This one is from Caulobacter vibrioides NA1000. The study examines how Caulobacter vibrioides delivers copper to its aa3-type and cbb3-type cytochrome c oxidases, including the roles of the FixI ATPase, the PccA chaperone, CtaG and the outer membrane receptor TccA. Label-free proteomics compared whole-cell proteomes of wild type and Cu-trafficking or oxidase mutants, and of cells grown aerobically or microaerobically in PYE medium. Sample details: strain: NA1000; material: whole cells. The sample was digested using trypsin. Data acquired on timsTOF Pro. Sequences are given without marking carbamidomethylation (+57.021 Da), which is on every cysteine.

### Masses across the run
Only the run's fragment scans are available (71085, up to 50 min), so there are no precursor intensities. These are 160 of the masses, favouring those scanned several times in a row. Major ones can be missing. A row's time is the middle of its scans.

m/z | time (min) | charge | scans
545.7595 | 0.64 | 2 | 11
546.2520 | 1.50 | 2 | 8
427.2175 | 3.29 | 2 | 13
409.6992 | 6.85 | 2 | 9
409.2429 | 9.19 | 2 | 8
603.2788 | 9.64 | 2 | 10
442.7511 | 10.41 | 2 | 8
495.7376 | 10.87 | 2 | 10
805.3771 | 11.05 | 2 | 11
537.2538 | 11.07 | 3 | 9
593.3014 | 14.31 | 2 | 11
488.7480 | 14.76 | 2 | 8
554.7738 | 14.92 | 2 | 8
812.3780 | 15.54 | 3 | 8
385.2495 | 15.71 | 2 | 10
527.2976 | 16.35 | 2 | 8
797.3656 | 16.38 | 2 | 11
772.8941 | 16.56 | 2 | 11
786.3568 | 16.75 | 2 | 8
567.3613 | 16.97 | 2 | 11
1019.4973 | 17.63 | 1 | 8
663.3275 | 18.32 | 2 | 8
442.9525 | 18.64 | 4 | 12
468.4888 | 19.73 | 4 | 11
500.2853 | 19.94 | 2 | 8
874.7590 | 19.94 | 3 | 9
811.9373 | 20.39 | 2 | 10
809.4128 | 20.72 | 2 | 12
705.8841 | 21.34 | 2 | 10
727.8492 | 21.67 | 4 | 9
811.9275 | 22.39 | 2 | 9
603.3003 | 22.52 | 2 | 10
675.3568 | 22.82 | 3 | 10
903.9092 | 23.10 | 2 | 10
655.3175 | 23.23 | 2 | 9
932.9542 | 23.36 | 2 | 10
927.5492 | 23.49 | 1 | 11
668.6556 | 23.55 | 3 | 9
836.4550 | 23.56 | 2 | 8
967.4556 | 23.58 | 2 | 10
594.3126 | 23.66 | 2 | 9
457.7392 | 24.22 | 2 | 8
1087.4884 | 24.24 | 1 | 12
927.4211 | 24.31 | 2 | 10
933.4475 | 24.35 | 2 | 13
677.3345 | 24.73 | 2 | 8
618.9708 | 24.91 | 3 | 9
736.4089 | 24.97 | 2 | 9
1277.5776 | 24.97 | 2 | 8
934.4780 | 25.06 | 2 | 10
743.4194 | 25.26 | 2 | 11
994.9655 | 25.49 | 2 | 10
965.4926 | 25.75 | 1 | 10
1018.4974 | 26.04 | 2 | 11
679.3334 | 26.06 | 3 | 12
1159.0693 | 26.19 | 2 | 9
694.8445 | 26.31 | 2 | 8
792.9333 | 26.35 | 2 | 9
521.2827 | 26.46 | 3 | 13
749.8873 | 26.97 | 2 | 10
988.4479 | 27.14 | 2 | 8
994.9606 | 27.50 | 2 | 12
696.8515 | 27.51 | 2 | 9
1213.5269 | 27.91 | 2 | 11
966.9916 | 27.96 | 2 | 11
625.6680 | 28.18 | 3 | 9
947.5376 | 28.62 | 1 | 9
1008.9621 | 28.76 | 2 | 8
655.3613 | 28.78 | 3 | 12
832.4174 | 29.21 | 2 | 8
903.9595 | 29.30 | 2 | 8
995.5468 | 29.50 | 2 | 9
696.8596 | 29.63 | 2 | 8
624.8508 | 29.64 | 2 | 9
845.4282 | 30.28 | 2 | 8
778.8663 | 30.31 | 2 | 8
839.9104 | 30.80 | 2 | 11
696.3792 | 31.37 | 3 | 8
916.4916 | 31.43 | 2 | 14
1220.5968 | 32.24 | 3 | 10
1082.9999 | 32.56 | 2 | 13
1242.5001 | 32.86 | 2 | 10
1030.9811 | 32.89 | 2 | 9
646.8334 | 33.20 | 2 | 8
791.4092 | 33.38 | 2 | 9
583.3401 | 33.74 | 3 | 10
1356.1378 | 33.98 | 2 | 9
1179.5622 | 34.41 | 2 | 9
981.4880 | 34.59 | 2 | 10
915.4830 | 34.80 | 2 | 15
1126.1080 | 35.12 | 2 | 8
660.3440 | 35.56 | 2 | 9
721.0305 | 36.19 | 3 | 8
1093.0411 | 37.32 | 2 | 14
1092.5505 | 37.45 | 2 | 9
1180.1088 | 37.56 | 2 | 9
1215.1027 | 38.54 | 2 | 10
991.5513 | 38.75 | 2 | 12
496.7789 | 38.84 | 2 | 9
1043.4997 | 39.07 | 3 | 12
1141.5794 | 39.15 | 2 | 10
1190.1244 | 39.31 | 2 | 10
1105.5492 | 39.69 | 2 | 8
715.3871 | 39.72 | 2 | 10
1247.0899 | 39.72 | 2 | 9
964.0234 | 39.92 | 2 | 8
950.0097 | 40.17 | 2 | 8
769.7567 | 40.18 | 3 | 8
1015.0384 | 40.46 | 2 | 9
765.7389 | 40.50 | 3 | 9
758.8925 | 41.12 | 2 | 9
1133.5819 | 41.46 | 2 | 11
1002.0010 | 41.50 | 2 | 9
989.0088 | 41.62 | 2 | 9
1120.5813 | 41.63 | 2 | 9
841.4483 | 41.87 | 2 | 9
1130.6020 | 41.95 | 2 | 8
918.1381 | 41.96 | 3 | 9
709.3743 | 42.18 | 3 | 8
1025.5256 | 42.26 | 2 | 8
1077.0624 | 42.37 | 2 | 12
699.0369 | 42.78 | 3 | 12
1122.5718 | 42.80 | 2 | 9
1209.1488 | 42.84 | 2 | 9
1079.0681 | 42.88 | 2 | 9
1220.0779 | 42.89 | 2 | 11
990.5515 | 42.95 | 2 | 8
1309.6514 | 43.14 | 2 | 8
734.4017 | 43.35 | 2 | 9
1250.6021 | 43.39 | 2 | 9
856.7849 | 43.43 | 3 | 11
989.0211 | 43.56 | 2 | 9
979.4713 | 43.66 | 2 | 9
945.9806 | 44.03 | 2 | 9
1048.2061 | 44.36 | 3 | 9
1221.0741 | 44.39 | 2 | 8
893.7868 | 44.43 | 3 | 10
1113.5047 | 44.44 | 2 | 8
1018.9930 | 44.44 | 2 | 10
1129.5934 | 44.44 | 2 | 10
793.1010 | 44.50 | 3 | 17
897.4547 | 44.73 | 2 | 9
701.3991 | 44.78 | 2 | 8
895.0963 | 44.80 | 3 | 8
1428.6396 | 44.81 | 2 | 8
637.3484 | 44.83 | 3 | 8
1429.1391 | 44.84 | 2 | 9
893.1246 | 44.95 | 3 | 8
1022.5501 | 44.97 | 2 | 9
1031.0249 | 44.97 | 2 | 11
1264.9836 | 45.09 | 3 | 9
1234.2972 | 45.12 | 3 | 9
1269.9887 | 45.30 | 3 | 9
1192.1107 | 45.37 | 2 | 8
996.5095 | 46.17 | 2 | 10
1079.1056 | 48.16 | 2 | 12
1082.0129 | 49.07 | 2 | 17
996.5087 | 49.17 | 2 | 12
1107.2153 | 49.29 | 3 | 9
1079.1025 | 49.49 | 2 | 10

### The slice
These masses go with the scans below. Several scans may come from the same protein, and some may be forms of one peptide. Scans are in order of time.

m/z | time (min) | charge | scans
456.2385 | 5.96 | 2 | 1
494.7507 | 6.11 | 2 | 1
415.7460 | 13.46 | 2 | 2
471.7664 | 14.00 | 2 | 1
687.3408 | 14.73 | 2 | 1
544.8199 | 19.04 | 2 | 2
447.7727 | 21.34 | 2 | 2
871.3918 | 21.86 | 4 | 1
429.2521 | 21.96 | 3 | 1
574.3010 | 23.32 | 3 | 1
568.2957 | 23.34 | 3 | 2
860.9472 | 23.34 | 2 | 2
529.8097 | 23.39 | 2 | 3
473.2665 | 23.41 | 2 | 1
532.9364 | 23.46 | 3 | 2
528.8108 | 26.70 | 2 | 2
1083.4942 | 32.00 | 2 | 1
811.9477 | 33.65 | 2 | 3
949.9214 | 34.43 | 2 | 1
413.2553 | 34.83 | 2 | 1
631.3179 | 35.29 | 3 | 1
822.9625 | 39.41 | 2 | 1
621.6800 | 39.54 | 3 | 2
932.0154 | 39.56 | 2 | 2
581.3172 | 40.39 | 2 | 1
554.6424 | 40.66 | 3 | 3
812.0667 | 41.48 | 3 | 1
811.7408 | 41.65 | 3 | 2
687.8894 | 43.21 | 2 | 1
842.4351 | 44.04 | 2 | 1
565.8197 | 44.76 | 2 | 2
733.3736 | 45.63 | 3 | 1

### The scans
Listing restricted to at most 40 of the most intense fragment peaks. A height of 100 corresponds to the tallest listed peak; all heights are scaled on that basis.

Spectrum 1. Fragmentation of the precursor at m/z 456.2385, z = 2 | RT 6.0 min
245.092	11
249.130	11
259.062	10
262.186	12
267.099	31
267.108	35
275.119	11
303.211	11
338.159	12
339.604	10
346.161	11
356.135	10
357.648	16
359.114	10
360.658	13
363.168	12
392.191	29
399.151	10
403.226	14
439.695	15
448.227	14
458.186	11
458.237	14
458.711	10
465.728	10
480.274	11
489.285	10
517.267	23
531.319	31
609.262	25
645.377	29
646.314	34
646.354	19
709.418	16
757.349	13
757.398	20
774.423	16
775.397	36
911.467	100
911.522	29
Best candidate: HENLDRK - 0.98
Protein: DUF465 domain-containing protein (CCNA_03400, A0A0H3CD62)
Fragment annotation: 267.108 b2, 303.211 y2, 531.319 y4, 609.262 b5, 645.377 y5, 757.398 y6-17, 774.423 y6, 911.467 parent

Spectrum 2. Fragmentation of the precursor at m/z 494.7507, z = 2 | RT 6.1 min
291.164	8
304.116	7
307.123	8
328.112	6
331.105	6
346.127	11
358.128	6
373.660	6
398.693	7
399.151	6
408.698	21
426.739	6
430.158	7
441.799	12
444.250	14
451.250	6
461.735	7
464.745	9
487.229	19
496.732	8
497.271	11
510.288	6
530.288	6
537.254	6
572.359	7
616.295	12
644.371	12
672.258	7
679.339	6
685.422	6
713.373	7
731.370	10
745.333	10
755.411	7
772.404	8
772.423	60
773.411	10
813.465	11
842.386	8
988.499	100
Best candidate: SEEAKAPEK - 0.99
Protein: AmpG protein (CCNA_00136, A0A0H3C4J9)
Fragment annotation: 328.112 b3-18, 346.127 b3, 399.151 b4-18, 444.250 y4, 616.295 b6, 772.423 y7, 842.386 b8, 988.499 parent

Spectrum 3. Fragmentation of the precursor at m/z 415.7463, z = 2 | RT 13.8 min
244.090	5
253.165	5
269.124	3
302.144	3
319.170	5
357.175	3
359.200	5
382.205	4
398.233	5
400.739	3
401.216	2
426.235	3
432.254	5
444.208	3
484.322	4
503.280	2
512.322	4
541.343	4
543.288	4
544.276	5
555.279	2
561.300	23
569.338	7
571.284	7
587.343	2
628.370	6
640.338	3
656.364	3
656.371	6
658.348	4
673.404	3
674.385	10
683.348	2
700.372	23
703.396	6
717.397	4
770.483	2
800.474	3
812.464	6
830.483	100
Best candidate: IRELGSR - 0.98
Protein: DUF465 domain-containing protein (CCNA_03400, A0A0H3CD62)
Fragment annotation: 253.165 b2-17, 302.144 y3-17, 319.170 y3, 359.200 y6^2+, 382.205 b3-17, 432.254 y4, 484.322 a4, 512.322 b4, 541.343 a5, 543.288 y5-18, 544.276 y5-17, 561.300 y5, 569.338 b5, 656.371 b6, 700.372 y6-17, 717.397 y6, 830.483 parent

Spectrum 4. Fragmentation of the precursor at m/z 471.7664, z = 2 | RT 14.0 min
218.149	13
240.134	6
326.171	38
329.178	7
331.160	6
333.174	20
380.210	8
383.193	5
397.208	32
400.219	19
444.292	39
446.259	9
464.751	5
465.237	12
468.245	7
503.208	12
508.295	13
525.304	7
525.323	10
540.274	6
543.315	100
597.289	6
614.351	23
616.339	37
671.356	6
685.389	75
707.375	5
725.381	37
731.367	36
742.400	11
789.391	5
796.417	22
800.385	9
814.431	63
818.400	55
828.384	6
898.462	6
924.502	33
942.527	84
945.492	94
Best candidate: KEAAPLDAK - 0.99
Protein: TonB-dependent receptor (CCNA_00138, A0A0H3C625)
Fragment annotation: 218.149 y2, 240.134 b2-18, 326.171 internal-PLD, 329.178 b3, 333.174 y3, 383.193 b4-17, 397.208 internal-APLD, 400.219 b4, 446.259 y4, 525.304 y5-18, 543.315 y5, 614.351 y6, 685.389 y7, 707.375 b7-18, 725.381 b7, 796.417 b8, 814.431 y8, 942.527 parent

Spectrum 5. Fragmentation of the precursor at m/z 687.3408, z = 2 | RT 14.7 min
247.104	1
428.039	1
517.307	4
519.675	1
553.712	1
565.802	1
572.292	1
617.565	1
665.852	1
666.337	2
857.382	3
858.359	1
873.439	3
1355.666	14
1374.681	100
Best candidate: ETNRPGSDGTALR - 0.90
Protein: DUF465 domain-containing protein (CCNA_03400, A0A0H3CD62)
Fragment annotation: 517.307 y5, 572.292 y11^2+, 857.382 b8, 873.439 y9

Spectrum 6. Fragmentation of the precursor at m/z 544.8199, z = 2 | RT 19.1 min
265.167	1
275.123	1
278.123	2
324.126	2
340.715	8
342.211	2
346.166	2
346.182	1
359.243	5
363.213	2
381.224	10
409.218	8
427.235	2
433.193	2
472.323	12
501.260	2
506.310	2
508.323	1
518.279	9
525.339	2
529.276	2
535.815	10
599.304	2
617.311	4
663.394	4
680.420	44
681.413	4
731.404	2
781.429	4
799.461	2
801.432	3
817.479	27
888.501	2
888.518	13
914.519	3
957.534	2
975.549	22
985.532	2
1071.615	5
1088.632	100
Best candidate: LSAHHAIALR - 0.99
Protein: TonB-dependent receptor (CCNA_00138, A0A0H3C625)
Fragment annotation: 275.123 internal-HH, 340.715 y6^2+, 342.211 y3-17, 359.243 y3, 381.224 a4, 409.218 b4, 433.193 internal-SAHH, 472.323 y4, 535.815 parent-18^2+, 599.304 b6-18, 617.311 b6, 663.394 y6-17, 680.420 y6, 801.432 b8, 817.479 y7, 888.518 y8, 914.519 b9, 957.534 y9-18, 975.549 y9, 1088.632 parent

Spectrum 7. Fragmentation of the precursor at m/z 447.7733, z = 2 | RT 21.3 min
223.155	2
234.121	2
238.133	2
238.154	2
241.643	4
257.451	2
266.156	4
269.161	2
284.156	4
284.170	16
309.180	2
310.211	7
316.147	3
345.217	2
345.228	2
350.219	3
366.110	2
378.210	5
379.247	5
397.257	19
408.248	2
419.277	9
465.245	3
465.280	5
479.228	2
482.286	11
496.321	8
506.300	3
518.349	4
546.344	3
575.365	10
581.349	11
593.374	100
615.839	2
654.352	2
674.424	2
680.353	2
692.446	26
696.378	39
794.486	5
Best candidate: TTVPVLHK - 0.99
Protein: AmpG protein (CCNA_00136, A0A0H3C4J9)
Fragment annotation: 284.156 b3-18, 284.170 y2, 310.211 internal-PVL, 350.219 internal-VLH, 397.257 y3, 496.321 y4, 593.374 y5, 692.446 y6

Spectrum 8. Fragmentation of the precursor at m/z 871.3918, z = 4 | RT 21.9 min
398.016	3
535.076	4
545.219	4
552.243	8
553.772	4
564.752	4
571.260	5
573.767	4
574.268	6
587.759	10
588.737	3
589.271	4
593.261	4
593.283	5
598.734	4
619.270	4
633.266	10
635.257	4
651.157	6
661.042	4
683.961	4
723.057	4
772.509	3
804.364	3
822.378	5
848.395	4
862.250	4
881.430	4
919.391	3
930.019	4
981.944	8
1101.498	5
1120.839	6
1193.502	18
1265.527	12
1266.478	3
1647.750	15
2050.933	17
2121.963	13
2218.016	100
Best candidate: ASEAPHASAPDCAPASSDIPQQDGGSTNGHGHDLK - 0.60
Protein: Probable potassium transport system protein Kup (kup, B8GXM1), if the peptide is right
Fragment annotation: 588.737 b12-18^2+, 593.261 b6, 633.266 b13^2+, 804.364 b9-18, 822.378 b9, 981.944 y19^2+, 1265.527 b13, 1647.750 y16, 2218.016 y22

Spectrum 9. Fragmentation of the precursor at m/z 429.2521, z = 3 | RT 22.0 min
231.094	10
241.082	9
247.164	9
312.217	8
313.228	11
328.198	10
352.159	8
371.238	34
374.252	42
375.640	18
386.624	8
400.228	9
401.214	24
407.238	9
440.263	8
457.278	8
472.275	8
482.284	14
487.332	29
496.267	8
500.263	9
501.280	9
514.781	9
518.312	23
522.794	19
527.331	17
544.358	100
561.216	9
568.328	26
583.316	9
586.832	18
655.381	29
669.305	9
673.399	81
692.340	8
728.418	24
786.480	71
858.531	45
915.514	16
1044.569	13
Best candidate: LKEEIEGLKAR - 0.99
Protein: DUF465 domain-containing protein (CCNA_03400, A0A0H3CD62)
Fragment annotation: 328.198 y6-18^2+, 374.252 y3, 472.275 a4, 487.332 y4, 500.263 b4, 522.794 y9^2+, 527.331 y5-17, 544.358 y5, 586.832 y10^2+, 655.381 y6-18, 673.399 y6, 786.480 y7, 915.514 y8, 1044.569 y9

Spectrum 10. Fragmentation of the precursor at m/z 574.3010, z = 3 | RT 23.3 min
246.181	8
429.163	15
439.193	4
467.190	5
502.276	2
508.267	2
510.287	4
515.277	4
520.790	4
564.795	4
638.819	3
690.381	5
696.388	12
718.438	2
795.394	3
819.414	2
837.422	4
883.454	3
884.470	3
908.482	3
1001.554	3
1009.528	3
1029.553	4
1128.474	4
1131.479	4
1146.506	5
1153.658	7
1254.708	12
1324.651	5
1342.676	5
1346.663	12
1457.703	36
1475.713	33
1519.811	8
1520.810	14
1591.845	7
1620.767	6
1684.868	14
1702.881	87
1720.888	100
Best candidate: EAEHTIRPIPTDDVK - 0.99
Protein: AmpG protein (CCNA_00136, A0A0H3C4J9)
Fragment annotation: 246.181 y2, 429.163 internal-PTDD, 439.193 a4, 467.190 b4, 515.277 b9-18^2+, 520.790 y9^2+, 696.388 y12^2+, 819.414 b7-18, 837.422 b7, 884.470 y8, 1029.553 b9-18, 1153.658 y10, 1254.708 y11, 1342.676 b12-18, 1457.703 b13-18, 1475.713 b13, 1520.810 y13, 1591.845 y14, 1720.888 parent

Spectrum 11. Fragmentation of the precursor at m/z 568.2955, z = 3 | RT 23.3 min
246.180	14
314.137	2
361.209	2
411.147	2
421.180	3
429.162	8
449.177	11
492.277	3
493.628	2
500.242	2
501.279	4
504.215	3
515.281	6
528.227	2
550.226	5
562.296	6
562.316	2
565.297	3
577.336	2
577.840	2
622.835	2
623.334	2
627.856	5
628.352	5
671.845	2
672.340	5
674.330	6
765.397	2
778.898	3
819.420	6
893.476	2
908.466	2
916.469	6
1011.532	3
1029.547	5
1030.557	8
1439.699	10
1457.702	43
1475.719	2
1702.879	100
Against scan 10, this peptide measures about 18.02 Da lighter. The peaks in common include that scan's y2. Shifted by that mass: that scan's b4 to 449.177, b7 to 819.420, b13 to 1457.702.
Best candidate: (-18.01)-EAEHTIRPIPTDDVK - 0.75
Protein: AmpG protein (CCNA_00136, A0A0H3C4J9), if the peptide is right
Fragment annotation: 246.180 y2, 314.137 internal-PTD, 361.209 y3, 429.162 internal-PTDD, 449.177 b4, 515.281 b9^2+, 528.227 internal-PTDDV, 550.226 b5, 562.296 parent-18^3+, 577.336 y10^2+, 577.840 y10^2+ isotope, 627.856 y11^2+, 671.845 b12^2+, 674.330 y6, 778.898 b14^2+, 819.420 b7, 916.469 b8, 1011.532 b9-18, 1029.547 b9, 1439.699 b13-18, 1457.702 b13, 1702.879 parent

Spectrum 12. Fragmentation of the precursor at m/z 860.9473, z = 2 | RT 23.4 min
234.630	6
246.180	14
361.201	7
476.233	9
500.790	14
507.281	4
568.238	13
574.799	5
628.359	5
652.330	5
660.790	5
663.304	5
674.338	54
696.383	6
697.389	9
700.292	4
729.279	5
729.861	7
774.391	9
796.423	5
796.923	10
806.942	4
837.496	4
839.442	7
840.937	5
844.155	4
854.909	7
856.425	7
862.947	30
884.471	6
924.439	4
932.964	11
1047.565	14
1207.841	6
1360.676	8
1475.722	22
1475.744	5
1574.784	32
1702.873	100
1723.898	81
The same neutral mass as scan 10, in a different charge state and at about the same time. Recurring here: scan 10's b13, y2, y8 and y12^2+.
Best candidate: EAEHTIRPIPTDDVK - 0.99
Protein: AmpG protein (CCNA_00136, A0A0H3C4J9)
Fragment annotation: 246.180 y2, 476.233 y4, 568.238 b5, 663.304 b6-18, 674.338 y6, 696.383 y12^2+, 729.861 b13-17^2+, 796.423 y14^2+, 884.471 y8, 1047.565 b9, 1360.676 b12, 1475.722 b13, 1574.784 b14

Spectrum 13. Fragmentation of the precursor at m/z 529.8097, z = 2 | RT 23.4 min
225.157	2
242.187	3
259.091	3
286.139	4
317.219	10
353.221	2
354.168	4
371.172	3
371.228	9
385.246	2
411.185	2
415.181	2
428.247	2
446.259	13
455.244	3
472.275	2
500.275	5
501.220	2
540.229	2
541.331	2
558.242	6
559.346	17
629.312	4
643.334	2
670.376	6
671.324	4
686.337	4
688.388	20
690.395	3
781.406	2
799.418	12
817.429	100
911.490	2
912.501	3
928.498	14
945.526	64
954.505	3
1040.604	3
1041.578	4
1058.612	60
Relative to scan 9, this peptide measures about 227.13 Da lighter. Shared peaks include scan 9's b4. Shifted by that mass: that scan's y6 to 446.259 (y4 here), y7 to 559.346 (y5 here), y8 to 688.388 (y6 here), y9 to 817.429 (y7 here).
Best candidate: LKEEIEGLK - 0.99
Protein: DUF465 domain-containing protein (CCNA_03400, A0A0H3CD62)
Fragment annotation: 225.157 b2-17, 242.187 b2, 259.091 internal-EE, 317.219 y3, 353.221 b3-18, 371.228 b3, 428.247 y4-18, 446.259 y4, 472.275 a4, 500.275 b4, 501.220 internal-EEIE, 541.331 y5-18, 559.346 y5, 670.376 y6-18, 688.388 y6, 781.406 b7-18, 799.418 b7, 817.429 y7, 912.501 b8, 928.498 y8-17, 945.526 y8, 1058.612 parent

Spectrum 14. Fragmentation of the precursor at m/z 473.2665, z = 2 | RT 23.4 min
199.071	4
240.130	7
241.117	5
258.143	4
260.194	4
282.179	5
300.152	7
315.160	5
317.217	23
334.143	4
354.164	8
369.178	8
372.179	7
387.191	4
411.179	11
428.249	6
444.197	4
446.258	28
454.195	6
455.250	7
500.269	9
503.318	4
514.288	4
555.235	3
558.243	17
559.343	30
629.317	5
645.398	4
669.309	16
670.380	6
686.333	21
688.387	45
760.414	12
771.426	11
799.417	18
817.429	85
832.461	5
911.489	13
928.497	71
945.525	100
Compared with scan 13, this peptide measures about 113.09 Da lighter. Shared peaks include that scan's y3, y4, y5, y6 and y7. Shifted by that mass: that scan's b3 to 258.143 (b2 here), b4 to 387.191 (b3 here), b7 to 686.333 (b6 here), b8 to 799.417 (b7 here).
Best candidate: KEEIEGLK - 0.99
Protein: DUF465 domain-containing protein (CCNA_03400, A0A0H3CD62)
Fragment annotation: 240.130 b2-18, 241.117 b2-17, 258.143 b2, 260.194 y2, 315.160 b5^2+, 317.217 y3, 369.178 b3-18, 387.191 b3, 428.249 y4-18, 446.258 y4, 500.269 b4, 559.343 y5, 629.317 b5, 669.309 b6-17, 670.380 y6-18, 686.333 b6, 688.387 y6, 771.426 a7, 799.417 b7, 817.429 y7, 945.525 parent

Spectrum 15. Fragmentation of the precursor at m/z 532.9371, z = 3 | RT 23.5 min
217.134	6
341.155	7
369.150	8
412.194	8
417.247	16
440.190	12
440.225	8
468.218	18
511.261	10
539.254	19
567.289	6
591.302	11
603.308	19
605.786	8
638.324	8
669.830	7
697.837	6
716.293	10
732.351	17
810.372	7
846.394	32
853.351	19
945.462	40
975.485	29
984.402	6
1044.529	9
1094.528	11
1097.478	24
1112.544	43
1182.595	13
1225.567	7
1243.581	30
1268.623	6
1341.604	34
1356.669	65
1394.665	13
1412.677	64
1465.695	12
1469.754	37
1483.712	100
Best candidate: IAGSSHVVNEADLER - 0.99
Protein: TonB-dependent receptor (CCNA_00138, A0A0H3C625)
Fragment annotation: 369.150 internal-GSSH, 417.247 y3, 591.302 y10^2+, 603.308 y5, 638.324 b13-18^2+, 697.837 y13-18^2+, 732.351 y6, 846.394 y7, 945.462 y8, 1044.529 y9, 1268.623 y11, 1394.665 y13-18, 1412.677 y13, 1465.695 y14-18, 1483.712 y14

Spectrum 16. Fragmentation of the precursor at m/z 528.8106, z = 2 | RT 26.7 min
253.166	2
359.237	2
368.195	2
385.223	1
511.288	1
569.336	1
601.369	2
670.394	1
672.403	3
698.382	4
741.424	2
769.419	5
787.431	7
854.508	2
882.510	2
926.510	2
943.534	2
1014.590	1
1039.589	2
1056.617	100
Best candidate: LRDALEAIR - 0.99
Protein: Chromosome partitioning protein ParA (parA, B8GW31)
Fragment annotation: 253.166 b2-17, 359.237 y3, 368.195 b3-17, 385.223 b3, 569.336 b5, 601.369 y5, 672.403 y6, 698.382 b6, 741.424 a7, 769.419 b7, 787.431 y7, 854.508 a8, 882.510 b8, 926.510 y8-17, 943.534 y8, 1056.617 parent

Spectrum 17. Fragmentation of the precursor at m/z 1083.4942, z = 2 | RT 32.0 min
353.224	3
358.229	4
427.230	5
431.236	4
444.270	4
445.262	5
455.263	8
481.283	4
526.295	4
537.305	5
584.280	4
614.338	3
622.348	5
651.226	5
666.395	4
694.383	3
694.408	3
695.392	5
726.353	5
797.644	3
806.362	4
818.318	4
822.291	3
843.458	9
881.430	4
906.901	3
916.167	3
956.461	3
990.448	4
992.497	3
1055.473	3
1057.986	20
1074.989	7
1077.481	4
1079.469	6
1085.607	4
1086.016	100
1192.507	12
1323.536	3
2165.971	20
Best candidate: no peptide assigned

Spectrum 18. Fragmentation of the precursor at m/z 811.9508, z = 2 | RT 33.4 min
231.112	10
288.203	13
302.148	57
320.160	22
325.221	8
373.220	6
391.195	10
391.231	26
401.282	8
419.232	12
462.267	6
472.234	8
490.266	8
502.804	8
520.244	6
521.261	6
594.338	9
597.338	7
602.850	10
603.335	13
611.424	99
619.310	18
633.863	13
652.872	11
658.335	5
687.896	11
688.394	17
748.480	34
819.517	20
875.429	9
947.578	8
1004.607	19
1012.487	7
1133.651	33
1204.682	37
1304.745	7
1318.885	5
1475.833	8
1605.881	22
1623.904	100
Best candidate: FTAVAEGQAHPLILR - 0.99
Protein: Phosphotransferase family protein (CCNA_01291, A0A0H3C923)
Fragment annotation: 231.112 b2-18, 288.203 y2, 302.148 b3-18, 320.160 b3, 401.282 y3, 419.232 b4, 490.266 b5, 502.804 y9^2+, 594.338 y11-17^2+, 602.850 y11^2+, 611.424 y5, 619.310 b6, 687.896 y13^2+, 688.394 y13^2+ isotope, 748.480 y6, 819.517 y7, 875.429 b9, 947.578 y8, 1004.607 y9, 1012.487 b10, 1133.651 y10, 1204.682 y11, 1475.833 y14

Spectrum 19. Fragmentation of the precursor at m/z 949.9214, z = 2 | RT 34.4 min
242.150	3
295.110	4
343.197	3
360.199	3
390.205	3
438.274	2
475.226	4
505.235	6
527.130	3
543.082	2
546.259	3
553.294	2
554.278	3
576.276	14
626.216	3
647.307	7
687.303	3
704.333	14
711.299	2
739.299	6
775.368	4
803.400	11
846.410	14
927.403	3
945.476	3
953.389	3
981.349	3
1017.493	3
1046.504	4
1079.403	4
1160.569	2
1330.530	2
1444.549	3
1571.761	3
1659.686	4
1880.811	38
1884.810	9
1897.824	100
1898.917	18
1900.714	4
Best candidate: M(+15.99)FTDDLNTVAQTADGQR - 0.90
Protein: TonB-dependent receptor (CCNA_00138, A0A0H3C625)
Fragment annotation: 295.110 b2, 360.199 y3, 475.226 y4, 546.259 y5, 626.216 b5, 647.307 y6, 711.299 a6, 739.299 b6, 775.368 y7, 846.410 y8, 945.476 y9, 1046.504 y10, 1160.569 y11

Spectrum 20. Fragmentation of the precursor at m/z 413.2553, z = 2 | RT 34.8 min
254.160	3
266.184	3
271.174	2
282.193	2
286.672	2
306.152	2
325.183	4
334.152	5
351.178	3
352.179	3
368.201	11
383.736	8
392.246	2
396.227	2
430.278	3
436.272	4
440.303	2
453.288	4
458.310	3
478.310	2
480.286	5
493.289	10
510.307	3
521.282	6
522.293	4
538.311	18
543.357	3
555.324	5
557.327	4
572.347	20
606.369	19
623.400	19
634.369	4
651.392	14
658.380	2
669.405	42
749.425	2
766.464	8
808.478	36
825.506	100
Best candidate: RPNIGIR - 0.99
Protein: TonB-dependent receptor (CCNA_00138, A0A0H3C625)
Fragment annotation: 254.160 b2, 271.174 y2-17, 325.183 internal-PNI, 351.178 b3-17, 368.201 b3, 458.310 y4, 521.282 b5-17, 538.311 b5, 555.324 y5-17, 572.347 y5, 623.400 a6, 634.369 b6-17, 651.392 b6, 669.405 y6, 825.506 parent

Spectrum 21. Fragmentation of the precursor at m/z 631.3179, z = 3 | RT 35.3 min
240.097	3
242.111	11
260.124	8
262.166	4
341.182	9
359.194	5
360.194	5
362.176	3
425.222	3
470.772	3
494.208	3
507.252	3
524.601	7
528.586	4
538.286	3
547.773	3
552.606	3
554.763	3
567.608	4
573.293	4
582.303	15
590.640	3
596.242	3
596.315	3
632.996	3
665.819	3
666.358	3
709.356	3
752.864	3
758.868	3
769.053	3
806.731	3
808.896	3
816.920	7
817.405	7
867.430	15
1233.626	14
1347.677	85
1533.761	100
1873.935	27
Best candidate: SATVWNASLNTRPFGDR - 0.90
Protein: TonB-dependent receptor (CCNA_00138, A0A0H3C625)
Fragment annotation: 242.111 b3-18, 260.124 b3, 341.182 b4-18, 359.194 b4, 538.286 y9^2+, 573.293 y10-17^2+, 665.819 y12-17^2+, 758.868 y13-17^2+, 816.920 y14^2+, 867.430 y15^2+, 1233.626 y11, 1347.677 y12, 1533.761 y13

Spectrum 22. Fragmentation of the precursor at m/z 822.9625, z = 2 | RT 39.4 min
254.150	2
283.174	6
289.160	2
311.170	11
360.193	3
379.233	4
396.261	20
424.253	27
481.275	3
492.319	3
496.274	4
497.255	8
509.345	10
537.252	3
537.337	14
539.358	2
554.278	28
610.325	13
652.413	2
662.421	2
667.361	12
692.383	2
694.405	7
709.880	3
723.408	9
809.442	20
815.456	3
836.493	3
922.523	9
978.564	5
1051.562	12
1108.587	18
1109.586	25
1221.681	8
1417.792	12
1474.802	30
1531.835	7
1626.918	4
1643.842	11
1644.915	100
Best candidate: IGGPVLGELAAIGHANR - 0.99
Protein: TonB-dependent receptor (CCNA_00138, A0A0H3C625)
Fragment annotation: 254.150 internal-GPV, 289.160 y2, 311.170 internal-GGPV, 360.193 y3, 396.261 a5, 424.253 b5, 496.274 internal-PVLGE, 497.255 y4, 509.345 a6, 537.252 y5-17, 537.337 b6, 554.278 y5, 667.361 y6, 723.408 b8, 809.442 y8, 836.493 b9, 922.523 y9, 978.564 b11, 1051.562 y10, 1108.587 y11, 1109.586 y11 isotope, 1221.681 y12, 1417.792 y14, 1474.802 y15, 1531.835 y16, 1644.915 parent

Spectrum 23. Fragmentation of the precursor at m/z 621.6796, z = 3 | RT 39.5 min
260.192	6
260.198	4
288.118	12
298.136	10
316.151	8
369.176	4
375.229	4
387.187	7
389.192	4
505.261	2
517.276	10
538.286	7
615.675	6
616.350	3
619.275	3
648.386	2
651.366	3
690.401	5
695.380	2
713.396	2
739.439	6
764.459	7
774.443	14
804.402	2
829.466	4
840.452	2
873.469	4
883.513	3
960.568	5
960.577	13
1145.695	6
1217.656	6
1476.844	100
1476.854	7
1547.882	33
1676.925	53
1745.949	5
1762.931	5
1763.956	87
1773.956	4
Best candidate: VSEAPSFGKPVLLYDLK - 0.99
Protein: Chromosome partitioning protein ParA (parA, B8GW31)
Fragment annotation: 260.198 y2, 288.118 internal-SEA, 298.136 b3-18, 316.151 b3, 369.176 b4-18, 375.229 y3, 387.187 b4, 517.276 internal-PSFGK, 538.286 y4, 615.675 parent-18^3+, 651.366 y5, 690.401 y12^2+, 764.459 y6, 774.443 y14^2+, 873.469 y16-18^2+, 960.577 y8, 1145.695 y10, 1476.844 y13, 1547.882 y14, 1676.925 y15, 1745.949 y16-18, 1763.956 y16

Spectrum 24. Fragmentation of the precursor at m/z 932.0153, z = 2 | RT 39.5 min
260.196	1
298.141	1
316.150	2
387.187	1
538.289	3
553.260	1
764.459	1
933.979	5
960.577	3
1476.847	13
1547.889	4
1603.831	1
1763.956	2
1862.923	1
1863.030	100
The same neutral mass as scan 23, in a different charge state and at about the same time. Shared peaks include scan 23's b4, y2, y4, y6, y8, y13, y14 and y16.
Best candidate: VSEAPSFGKPVLLYDLK - 0.90
Protein: Chromosome partitioning protein ParA (parA, B8GW31)
Fragment annotation: 260.196 y2, 298.141 b3-18, 316.150 b3, 387.187 b4, 538.289 y4, 553.260 b6-18, 764.459 y6, 960.577 y8, 1476.847 y13, 1547.889 y14, 1603.831 b15, 1763.956 y16, 1863.030 parent

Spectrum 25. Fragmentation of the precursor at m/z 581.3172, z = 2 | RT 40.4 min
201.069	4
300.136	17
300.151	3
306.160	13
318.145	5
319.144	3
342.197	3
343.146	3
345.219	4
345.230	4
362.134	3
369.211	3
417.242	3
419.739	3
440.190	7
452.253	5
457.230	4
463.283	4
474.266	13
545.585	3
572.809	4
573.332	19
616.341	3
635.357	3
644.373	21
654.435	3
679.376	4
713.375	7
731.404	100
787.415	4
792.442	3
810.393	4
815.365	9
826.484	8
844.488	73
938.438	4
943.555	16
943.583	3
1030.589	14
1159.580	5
Best candidate: MSVLSAVEGLR - 0.99
Protein: Probable potassium transport system protein Kup (kup, B8GXM1)
Fragment annotation: 201.069 b2-18, 300.136 b3-18, 318.145 b3, 345.219 y3, 474.266 y4, 572.809 parent-17^2+, 573.332 y5, 644.373 y6, 731.404 y7, 826.484 y8-18, 844.488 y8, 943.555 y9, 1030.589 y10

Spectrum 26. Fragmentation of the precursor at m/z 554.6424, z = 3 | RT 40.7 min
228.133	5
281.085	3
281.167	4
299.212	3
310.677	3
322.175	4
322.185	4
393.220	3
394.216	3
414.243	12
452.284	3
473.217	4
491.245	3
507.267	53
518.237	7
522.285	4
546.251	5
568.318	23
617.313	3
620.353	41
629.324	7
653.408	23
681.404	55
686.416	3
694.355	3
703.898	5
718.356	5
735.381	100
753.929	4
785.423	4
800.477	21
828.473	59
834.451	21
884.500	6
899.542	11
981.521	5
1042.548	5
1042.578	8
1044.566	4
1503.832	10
Best candidate: SAVRPGLFVDINAFR - 0.99
Protein: TonB-dependent receptor (CCNA_00138, A0A0H3C625)
Fragment annotation: 228.133 internal-IN, 310.677 y5^2+, 322.185 y2, 393.220 y3, 414.243 b4, 507.267 y4, 568.318 b6, 620.353 y5, 653.408 a7, 681.404 b7, 718.356 y6-17, 735.381 y6, 800.477 a8, 828.473 b8, 834.451 y7, 981.521 y8, 1042.578 b10, 1503.832 y13

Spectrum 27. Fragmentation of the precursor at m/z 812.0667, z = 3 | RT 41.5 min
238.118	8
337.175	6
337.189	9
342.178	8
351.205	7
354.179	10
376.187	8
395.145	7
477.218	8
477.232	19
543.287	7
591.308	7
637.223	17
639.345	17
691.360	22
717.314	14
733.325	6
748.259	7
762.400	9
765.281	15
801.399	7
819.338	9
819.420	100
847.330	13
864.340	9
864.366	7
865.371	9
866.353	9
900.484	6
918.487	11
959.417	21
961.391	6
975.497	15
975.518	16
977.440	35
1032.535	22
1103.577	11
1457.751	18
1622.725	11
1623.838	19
Best candidate: MDFENQVIPASVAGGVGATLTN(+0.98)GGK - 0.95
Protein: TonB-dependent receptor (CCNA_00138, A0A0H3C625)
Fragment annotation: 337.175 y7-18^2+, 342.178 internal-NQV, 376.187 y4, 477.232 y5, 543.287 y13-18^2+, 637.223 b5, 691.360 y7, 748.259 b6-17, 762.400 y8, 765.281 b6, 801.399 y9-18, 819.420 y9, 847.330 b7-17, 864.366 b7, 900.484 y10-18, 918.487 y10, 959.417 b8-18, 975.518 y11, 977.440 b8, 1032.535 y12, 1103.577 y13, 1457.751 y17

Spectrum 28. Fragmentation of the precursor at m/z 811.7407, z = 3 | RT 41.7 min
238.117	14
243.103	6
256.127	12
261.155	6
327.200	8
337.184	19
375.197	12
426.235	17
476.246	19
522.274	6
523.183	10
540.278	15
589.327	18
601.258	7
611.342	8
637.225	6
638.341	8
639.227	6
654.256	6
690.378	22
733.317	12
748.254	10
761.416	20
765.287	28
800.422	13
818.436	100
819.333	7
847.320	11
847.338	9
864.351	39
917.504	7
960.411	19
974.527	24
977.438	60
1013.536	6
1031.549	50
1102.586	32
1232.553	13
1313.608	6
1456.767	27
Compared with scan 27, this peptide measures about 0.98 Da lighter. Shared peaks include scan 27's b5, b6, b7 and b8. Shifted by that mass: scan 27's y5 to 476.246, y7 to 690.378, y8 to 761.416, y9 to 818.436, y10 to 917.504.
Best candidate: MDFENQVIPASVAGGVGATLTNGGK - 0.99
Protein: TonB-dependent receptor (CCNA_00138, A0A0H3C625)
Fragment annotation: 238.117 internal-PAS-18, 256.127 internal-PAS, 261.155 y3, 337.184 y7-17^2+, 375.197 y4, 426.235 internal-PASVA, 476.246 y5, 523.183 b4, 589.327 y6, 637.225 b5, 690.378 y7, 748.254 b6-17, 761.416 y8, 765.287 b6, 800.422 y9-18, 818.436 y9, 847.338 b7-17, 864.351 b7, 917.504 y10, 960.411 b8-17, 974.527 y11, 977.438 b8, 1013.536 y12-18, 1031.549 y12, 1102.586 y13, 1232.553 b11, 1313.608 b12-18, 1456.767 y17

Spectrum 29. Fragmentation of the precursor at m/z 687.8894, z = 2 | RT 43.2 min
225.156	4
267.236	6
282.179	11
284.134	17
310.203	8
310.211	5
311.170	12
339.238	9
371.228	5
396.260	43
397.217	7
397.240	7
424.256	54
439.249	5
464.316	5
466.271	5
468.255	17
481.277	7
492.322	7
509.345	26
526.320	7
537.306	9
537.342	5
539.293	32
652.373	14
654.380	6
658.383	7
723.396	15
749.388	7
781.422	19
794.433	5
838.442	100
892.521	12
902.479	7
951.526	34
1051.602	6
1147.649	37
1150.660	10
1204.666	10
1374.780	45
Relative to scan 22, this peptide measures about 270.15 Da lighter. The peaks in common include that scan's b5, b6 and b8. Shifted by that mass: scan 22's y5 to 284.134 (y3 here), y6 to 397.217 (y4 here), y8 to 539.293 (y6 here), y9 to 652.373 (y7 here), y10 to 781.422 (y8 here).
Best candidate: IGGPVLGELAAIGHA - 0.99
Protein: TonB-dependent receptor (CCNA_00138, A0A0H3C625)
Fragment annotation: 284.134 y3, 310.211 internal-PVL, 311.170 internal-GGPV, 396.260 a5, 397.217 y4, 424.256 b5, 468.255 y5, 509.345 a6, 537.342 b6, 539.293 y6, 652.373 y7, 723.396 b8, 781.422 y8, 838.442 y9, 951.526 y10, 1147.649 y12, 1204.666 y13, 1374.780 parent

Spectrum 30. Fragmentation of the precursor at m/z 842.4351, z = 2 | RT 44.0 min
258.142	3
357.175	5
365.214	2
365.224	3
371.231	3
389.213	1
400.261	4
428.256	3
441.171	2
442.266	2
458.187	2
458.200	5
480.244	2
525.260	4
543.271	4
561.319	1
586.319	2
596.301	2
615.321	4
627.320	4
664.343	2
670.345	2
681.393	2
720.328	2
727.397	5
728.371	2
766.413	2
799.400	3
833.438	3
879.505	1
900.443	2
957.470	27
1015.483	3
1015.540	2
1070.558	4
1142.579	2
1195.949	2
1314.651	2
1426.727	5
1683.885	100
Best candidate: TGVLGDALGTATFDAFK - 0.99
Protein: Flagellar hook-associated protein FlgL (flgL, A0A0H3C873)
Fragment annotation: 258.142 b3, 357.175 internal-LGDA, 365.214 y3, 371.231 b4, 428.256 b5, 480.244 y4, 525.260 b6-18, 543.271 b6, 596.301 b7-18, 627.320 y5, 727.397 b8, 728.371 y6, 766.413 b9-18, 799.400 y7, 833.438 parent-18^2+, 900.443 y8, 957.470 y9, 1070.558 y10, 1426.727 y14

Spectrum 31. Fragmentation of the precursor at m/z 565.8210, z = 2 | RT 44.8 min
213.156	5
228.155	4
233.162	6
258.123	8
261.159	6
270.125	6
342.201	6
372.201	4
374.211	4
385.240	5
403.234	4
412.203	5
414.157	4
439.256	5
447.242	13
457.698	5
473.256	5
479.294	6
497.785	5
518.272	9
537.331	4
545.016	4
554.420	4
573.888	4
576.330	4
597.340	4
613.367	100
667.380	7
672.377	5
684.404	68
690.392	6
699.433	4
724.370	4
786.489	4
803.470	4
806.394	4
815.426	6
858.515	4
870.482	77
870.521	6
Best candidate: FLWAPLIDR - 0.99
Protein: AmpG protein (CCNA_00136, A0A0H3C4J9)
Fragment annotation: 233.162 a2, 258.123 internal-WA, 261.159 b2, 342.201 internal-LID, 403.234 y3, 439.256 internal-PLID, 447.242 b3, 518.272 b4, 613.367 y5, 667.380 y6-17, 684.404 y6, 870.482 y7

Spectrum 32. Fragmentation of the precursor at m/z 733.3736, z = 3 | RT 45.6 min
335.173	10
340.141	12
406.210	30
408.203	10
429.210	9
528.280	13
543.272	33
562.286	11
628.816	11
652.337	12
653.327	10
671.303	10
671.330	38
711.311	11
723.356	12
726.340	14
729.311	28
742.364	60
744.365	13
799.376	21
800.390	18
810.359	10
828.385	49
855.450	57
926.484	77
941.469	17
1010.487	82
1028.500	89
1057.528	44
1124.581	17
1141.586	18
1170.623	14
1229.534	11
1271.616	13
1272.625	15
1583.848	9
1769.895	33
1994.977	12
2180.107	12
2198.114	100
Best candidate: ADNKGEGGVLSLMALAQHAMGK - 0.99
Protein: Probable potassium transport system protein Kup (kup, B8GXM1)
Fragment annotation: 335.173 y3, 340.141 internal-HAM, 406.210 y4, 429.210 b4, 543.272 y5, 562.286 b12-18^2+, 671.330 y6, 711.311 b8-18, 729.311 b8, 742.364 y7, 800.390 a9, 828.385 b9, 855.450 y8, 926.484 y9, 941.469 b10, 1010.487 b11-18, 1028.500 b11, 1057.528 y10, 1141.586 b12, 1170.623 y11, 1272.625 b13, 1583.848 y16, 1769.895 y18, 1994.977 b20, 2198.114 parent

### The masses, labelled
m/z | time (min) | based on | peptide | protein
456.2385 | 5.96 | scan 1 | HENLDRK | DUF465 domain-containing protein (A0A0H3CD62)
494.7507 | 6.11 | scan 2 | SEEAKAPEK | AmpG protein (A0A0H3C4J9)
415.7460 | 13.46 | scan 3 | IRELGSR | DUF465 domain-containing protein (A0A0H3CD62)
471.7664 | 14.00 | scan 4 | KEAAPLDAK | TonB-dependent receptor (A0A0H3C625)
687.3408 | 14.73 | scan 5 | ETNRPGSDGTALR | DUF465 domain-containing protein (A0A0H3CD62)
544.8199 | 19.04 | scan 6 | LSAHHAIALR | TonB-dependent receptor (A0A0H3C625)
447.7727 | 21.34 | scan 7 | TTVPVLHK | AmpG protein (A0A0H3C4J9)
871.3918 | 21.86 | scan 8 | ASEAPHASAPDCAPASSDIPQQDGGSTNGHGHDLK (uncertain) | kup, if the peptide is right
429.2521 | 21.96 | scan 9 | LKEEIEGLKAR | DUF465 domain-containing protein (A0A0H3CD62)
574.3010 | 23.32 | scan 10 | EAEHTIRPIPTDDVK | AmpG protein (A0A0H3C4J9)
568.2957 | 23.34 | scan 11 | (-18.01)-EAEHTIRPIPTDDVK (uncertain) | AmpG protein (A0A0H3C4J9), if the peptide is right
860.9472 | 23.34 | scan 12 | EAEHTIRPIPTDDVK | AmpG protein (A0A0H3C4J9)
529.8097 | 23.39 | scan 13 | LKEEIEGLK | DUF465 domain-containing protein (A0A0H3CD62)
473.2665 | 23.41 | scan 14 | KEEIEGLK | DUF465 domain-containing protein (A0A0H3CD62)
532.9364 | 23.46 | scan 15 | IAGSSHVVNEADLER | TonB-dependent receptor (A0A0H3C625)
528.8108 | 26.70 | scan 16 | LRDALEAIR | parA
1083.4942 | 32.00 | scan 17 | unlabelled | -
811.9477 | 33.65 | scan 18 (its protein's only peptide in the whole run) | FTAVAEGQAHPLILR | Phosphotransferase family protein (A0A0H3C923) (rests on one peptide)
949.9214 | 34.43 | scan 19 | M(+15.99)FTDDLNTVAQTADGQR | TonB-dependent receptor (A0A0H3C625)
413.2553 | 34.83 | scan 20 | RPNIGIR | TonB-dependent receptor (A0A0H3C625)
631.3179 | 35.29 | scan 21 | SATVWNASLNTRPFGDR | TonB-dependent receptor (A0A0H3C625)
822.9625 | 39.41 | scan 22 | IGGPVLGELAAIGHANR | TonB-dependent receptor (A0A0H3C625)
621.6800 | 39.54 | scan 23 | VSEAPSFGKPVLLYDLK | parA
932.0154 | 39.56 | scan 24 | VSEAPSFGKPVLLYDLK | parA
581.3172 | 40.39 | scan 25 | MSVLSAVEGLR | kup
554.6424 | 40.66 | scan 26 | SAVRPGLFVDINAFR | TonB-dependent receptor (A0A0H3C625)
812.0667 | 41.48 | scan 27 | MDFENQVIPASVAGGVGATLTN(+0.98)GGK | TonB-dependent receptor (A0A0H3C625)
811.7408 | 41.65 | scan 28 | MDFENQVIPASVAGGVGATLTNGGK | TonB-dependent receptor (A0A0H3C625)
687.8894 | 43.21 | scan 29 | IGGPVLGELAAIGHA | TonB-dependent receptor (A0A0H3C625)
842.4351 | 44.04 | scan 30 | TGVLGDALGTATFDAFK | flgL
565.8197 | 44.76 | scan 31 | FLWAPLIDR | AmpG protein (A0A0H3C4J9)
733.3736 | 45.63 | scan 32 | ADNKGEGGVLSLMALAQHAMGK | kup

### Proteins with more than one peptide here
- Scans 1, 3, 5, 9, 13 and 14: 6 peptides of DUF465 domain-containing protein (CCNA_03400, A0A0H3CD62). These scans cover residues 7-20, 24-36 and 45-55 of its 57 residues.
- Scans 2, 7, 10, 12 and 31: 4 peptides of AmpG protein (CCNA_00136, A0A0H3C4J9). These scans cover residues 2-10, 74-90 and 211-225 of its 559 residues. Scan 11 may belong here too.
- Scans 4, 6, 15, 19, 20, 21, 22, 26, 27, 28 and 29: 10 peptides of TonB-dependent receptor (CCNA_00138, A0A0H3C625). These scans cover residues 33-41, 61-75, 102-108, 200-216, 241-250, 523-562, 654-670 and 675-691 of its 730 residues.
- Scans 16, 23 and 24: 2 peptides of Chromosome partitioning protein ParA (parA, B8GW31). These scans cover residues 112-120 and 225-241 of its 267 residues.
- Scans 25 and 32: 2 peptides of Probable potassium transport system protein Kup (kup, B8GXM1). These scans cover residues 106-127 and 153-163 of its 665 residues. Scan 8 may belong here too.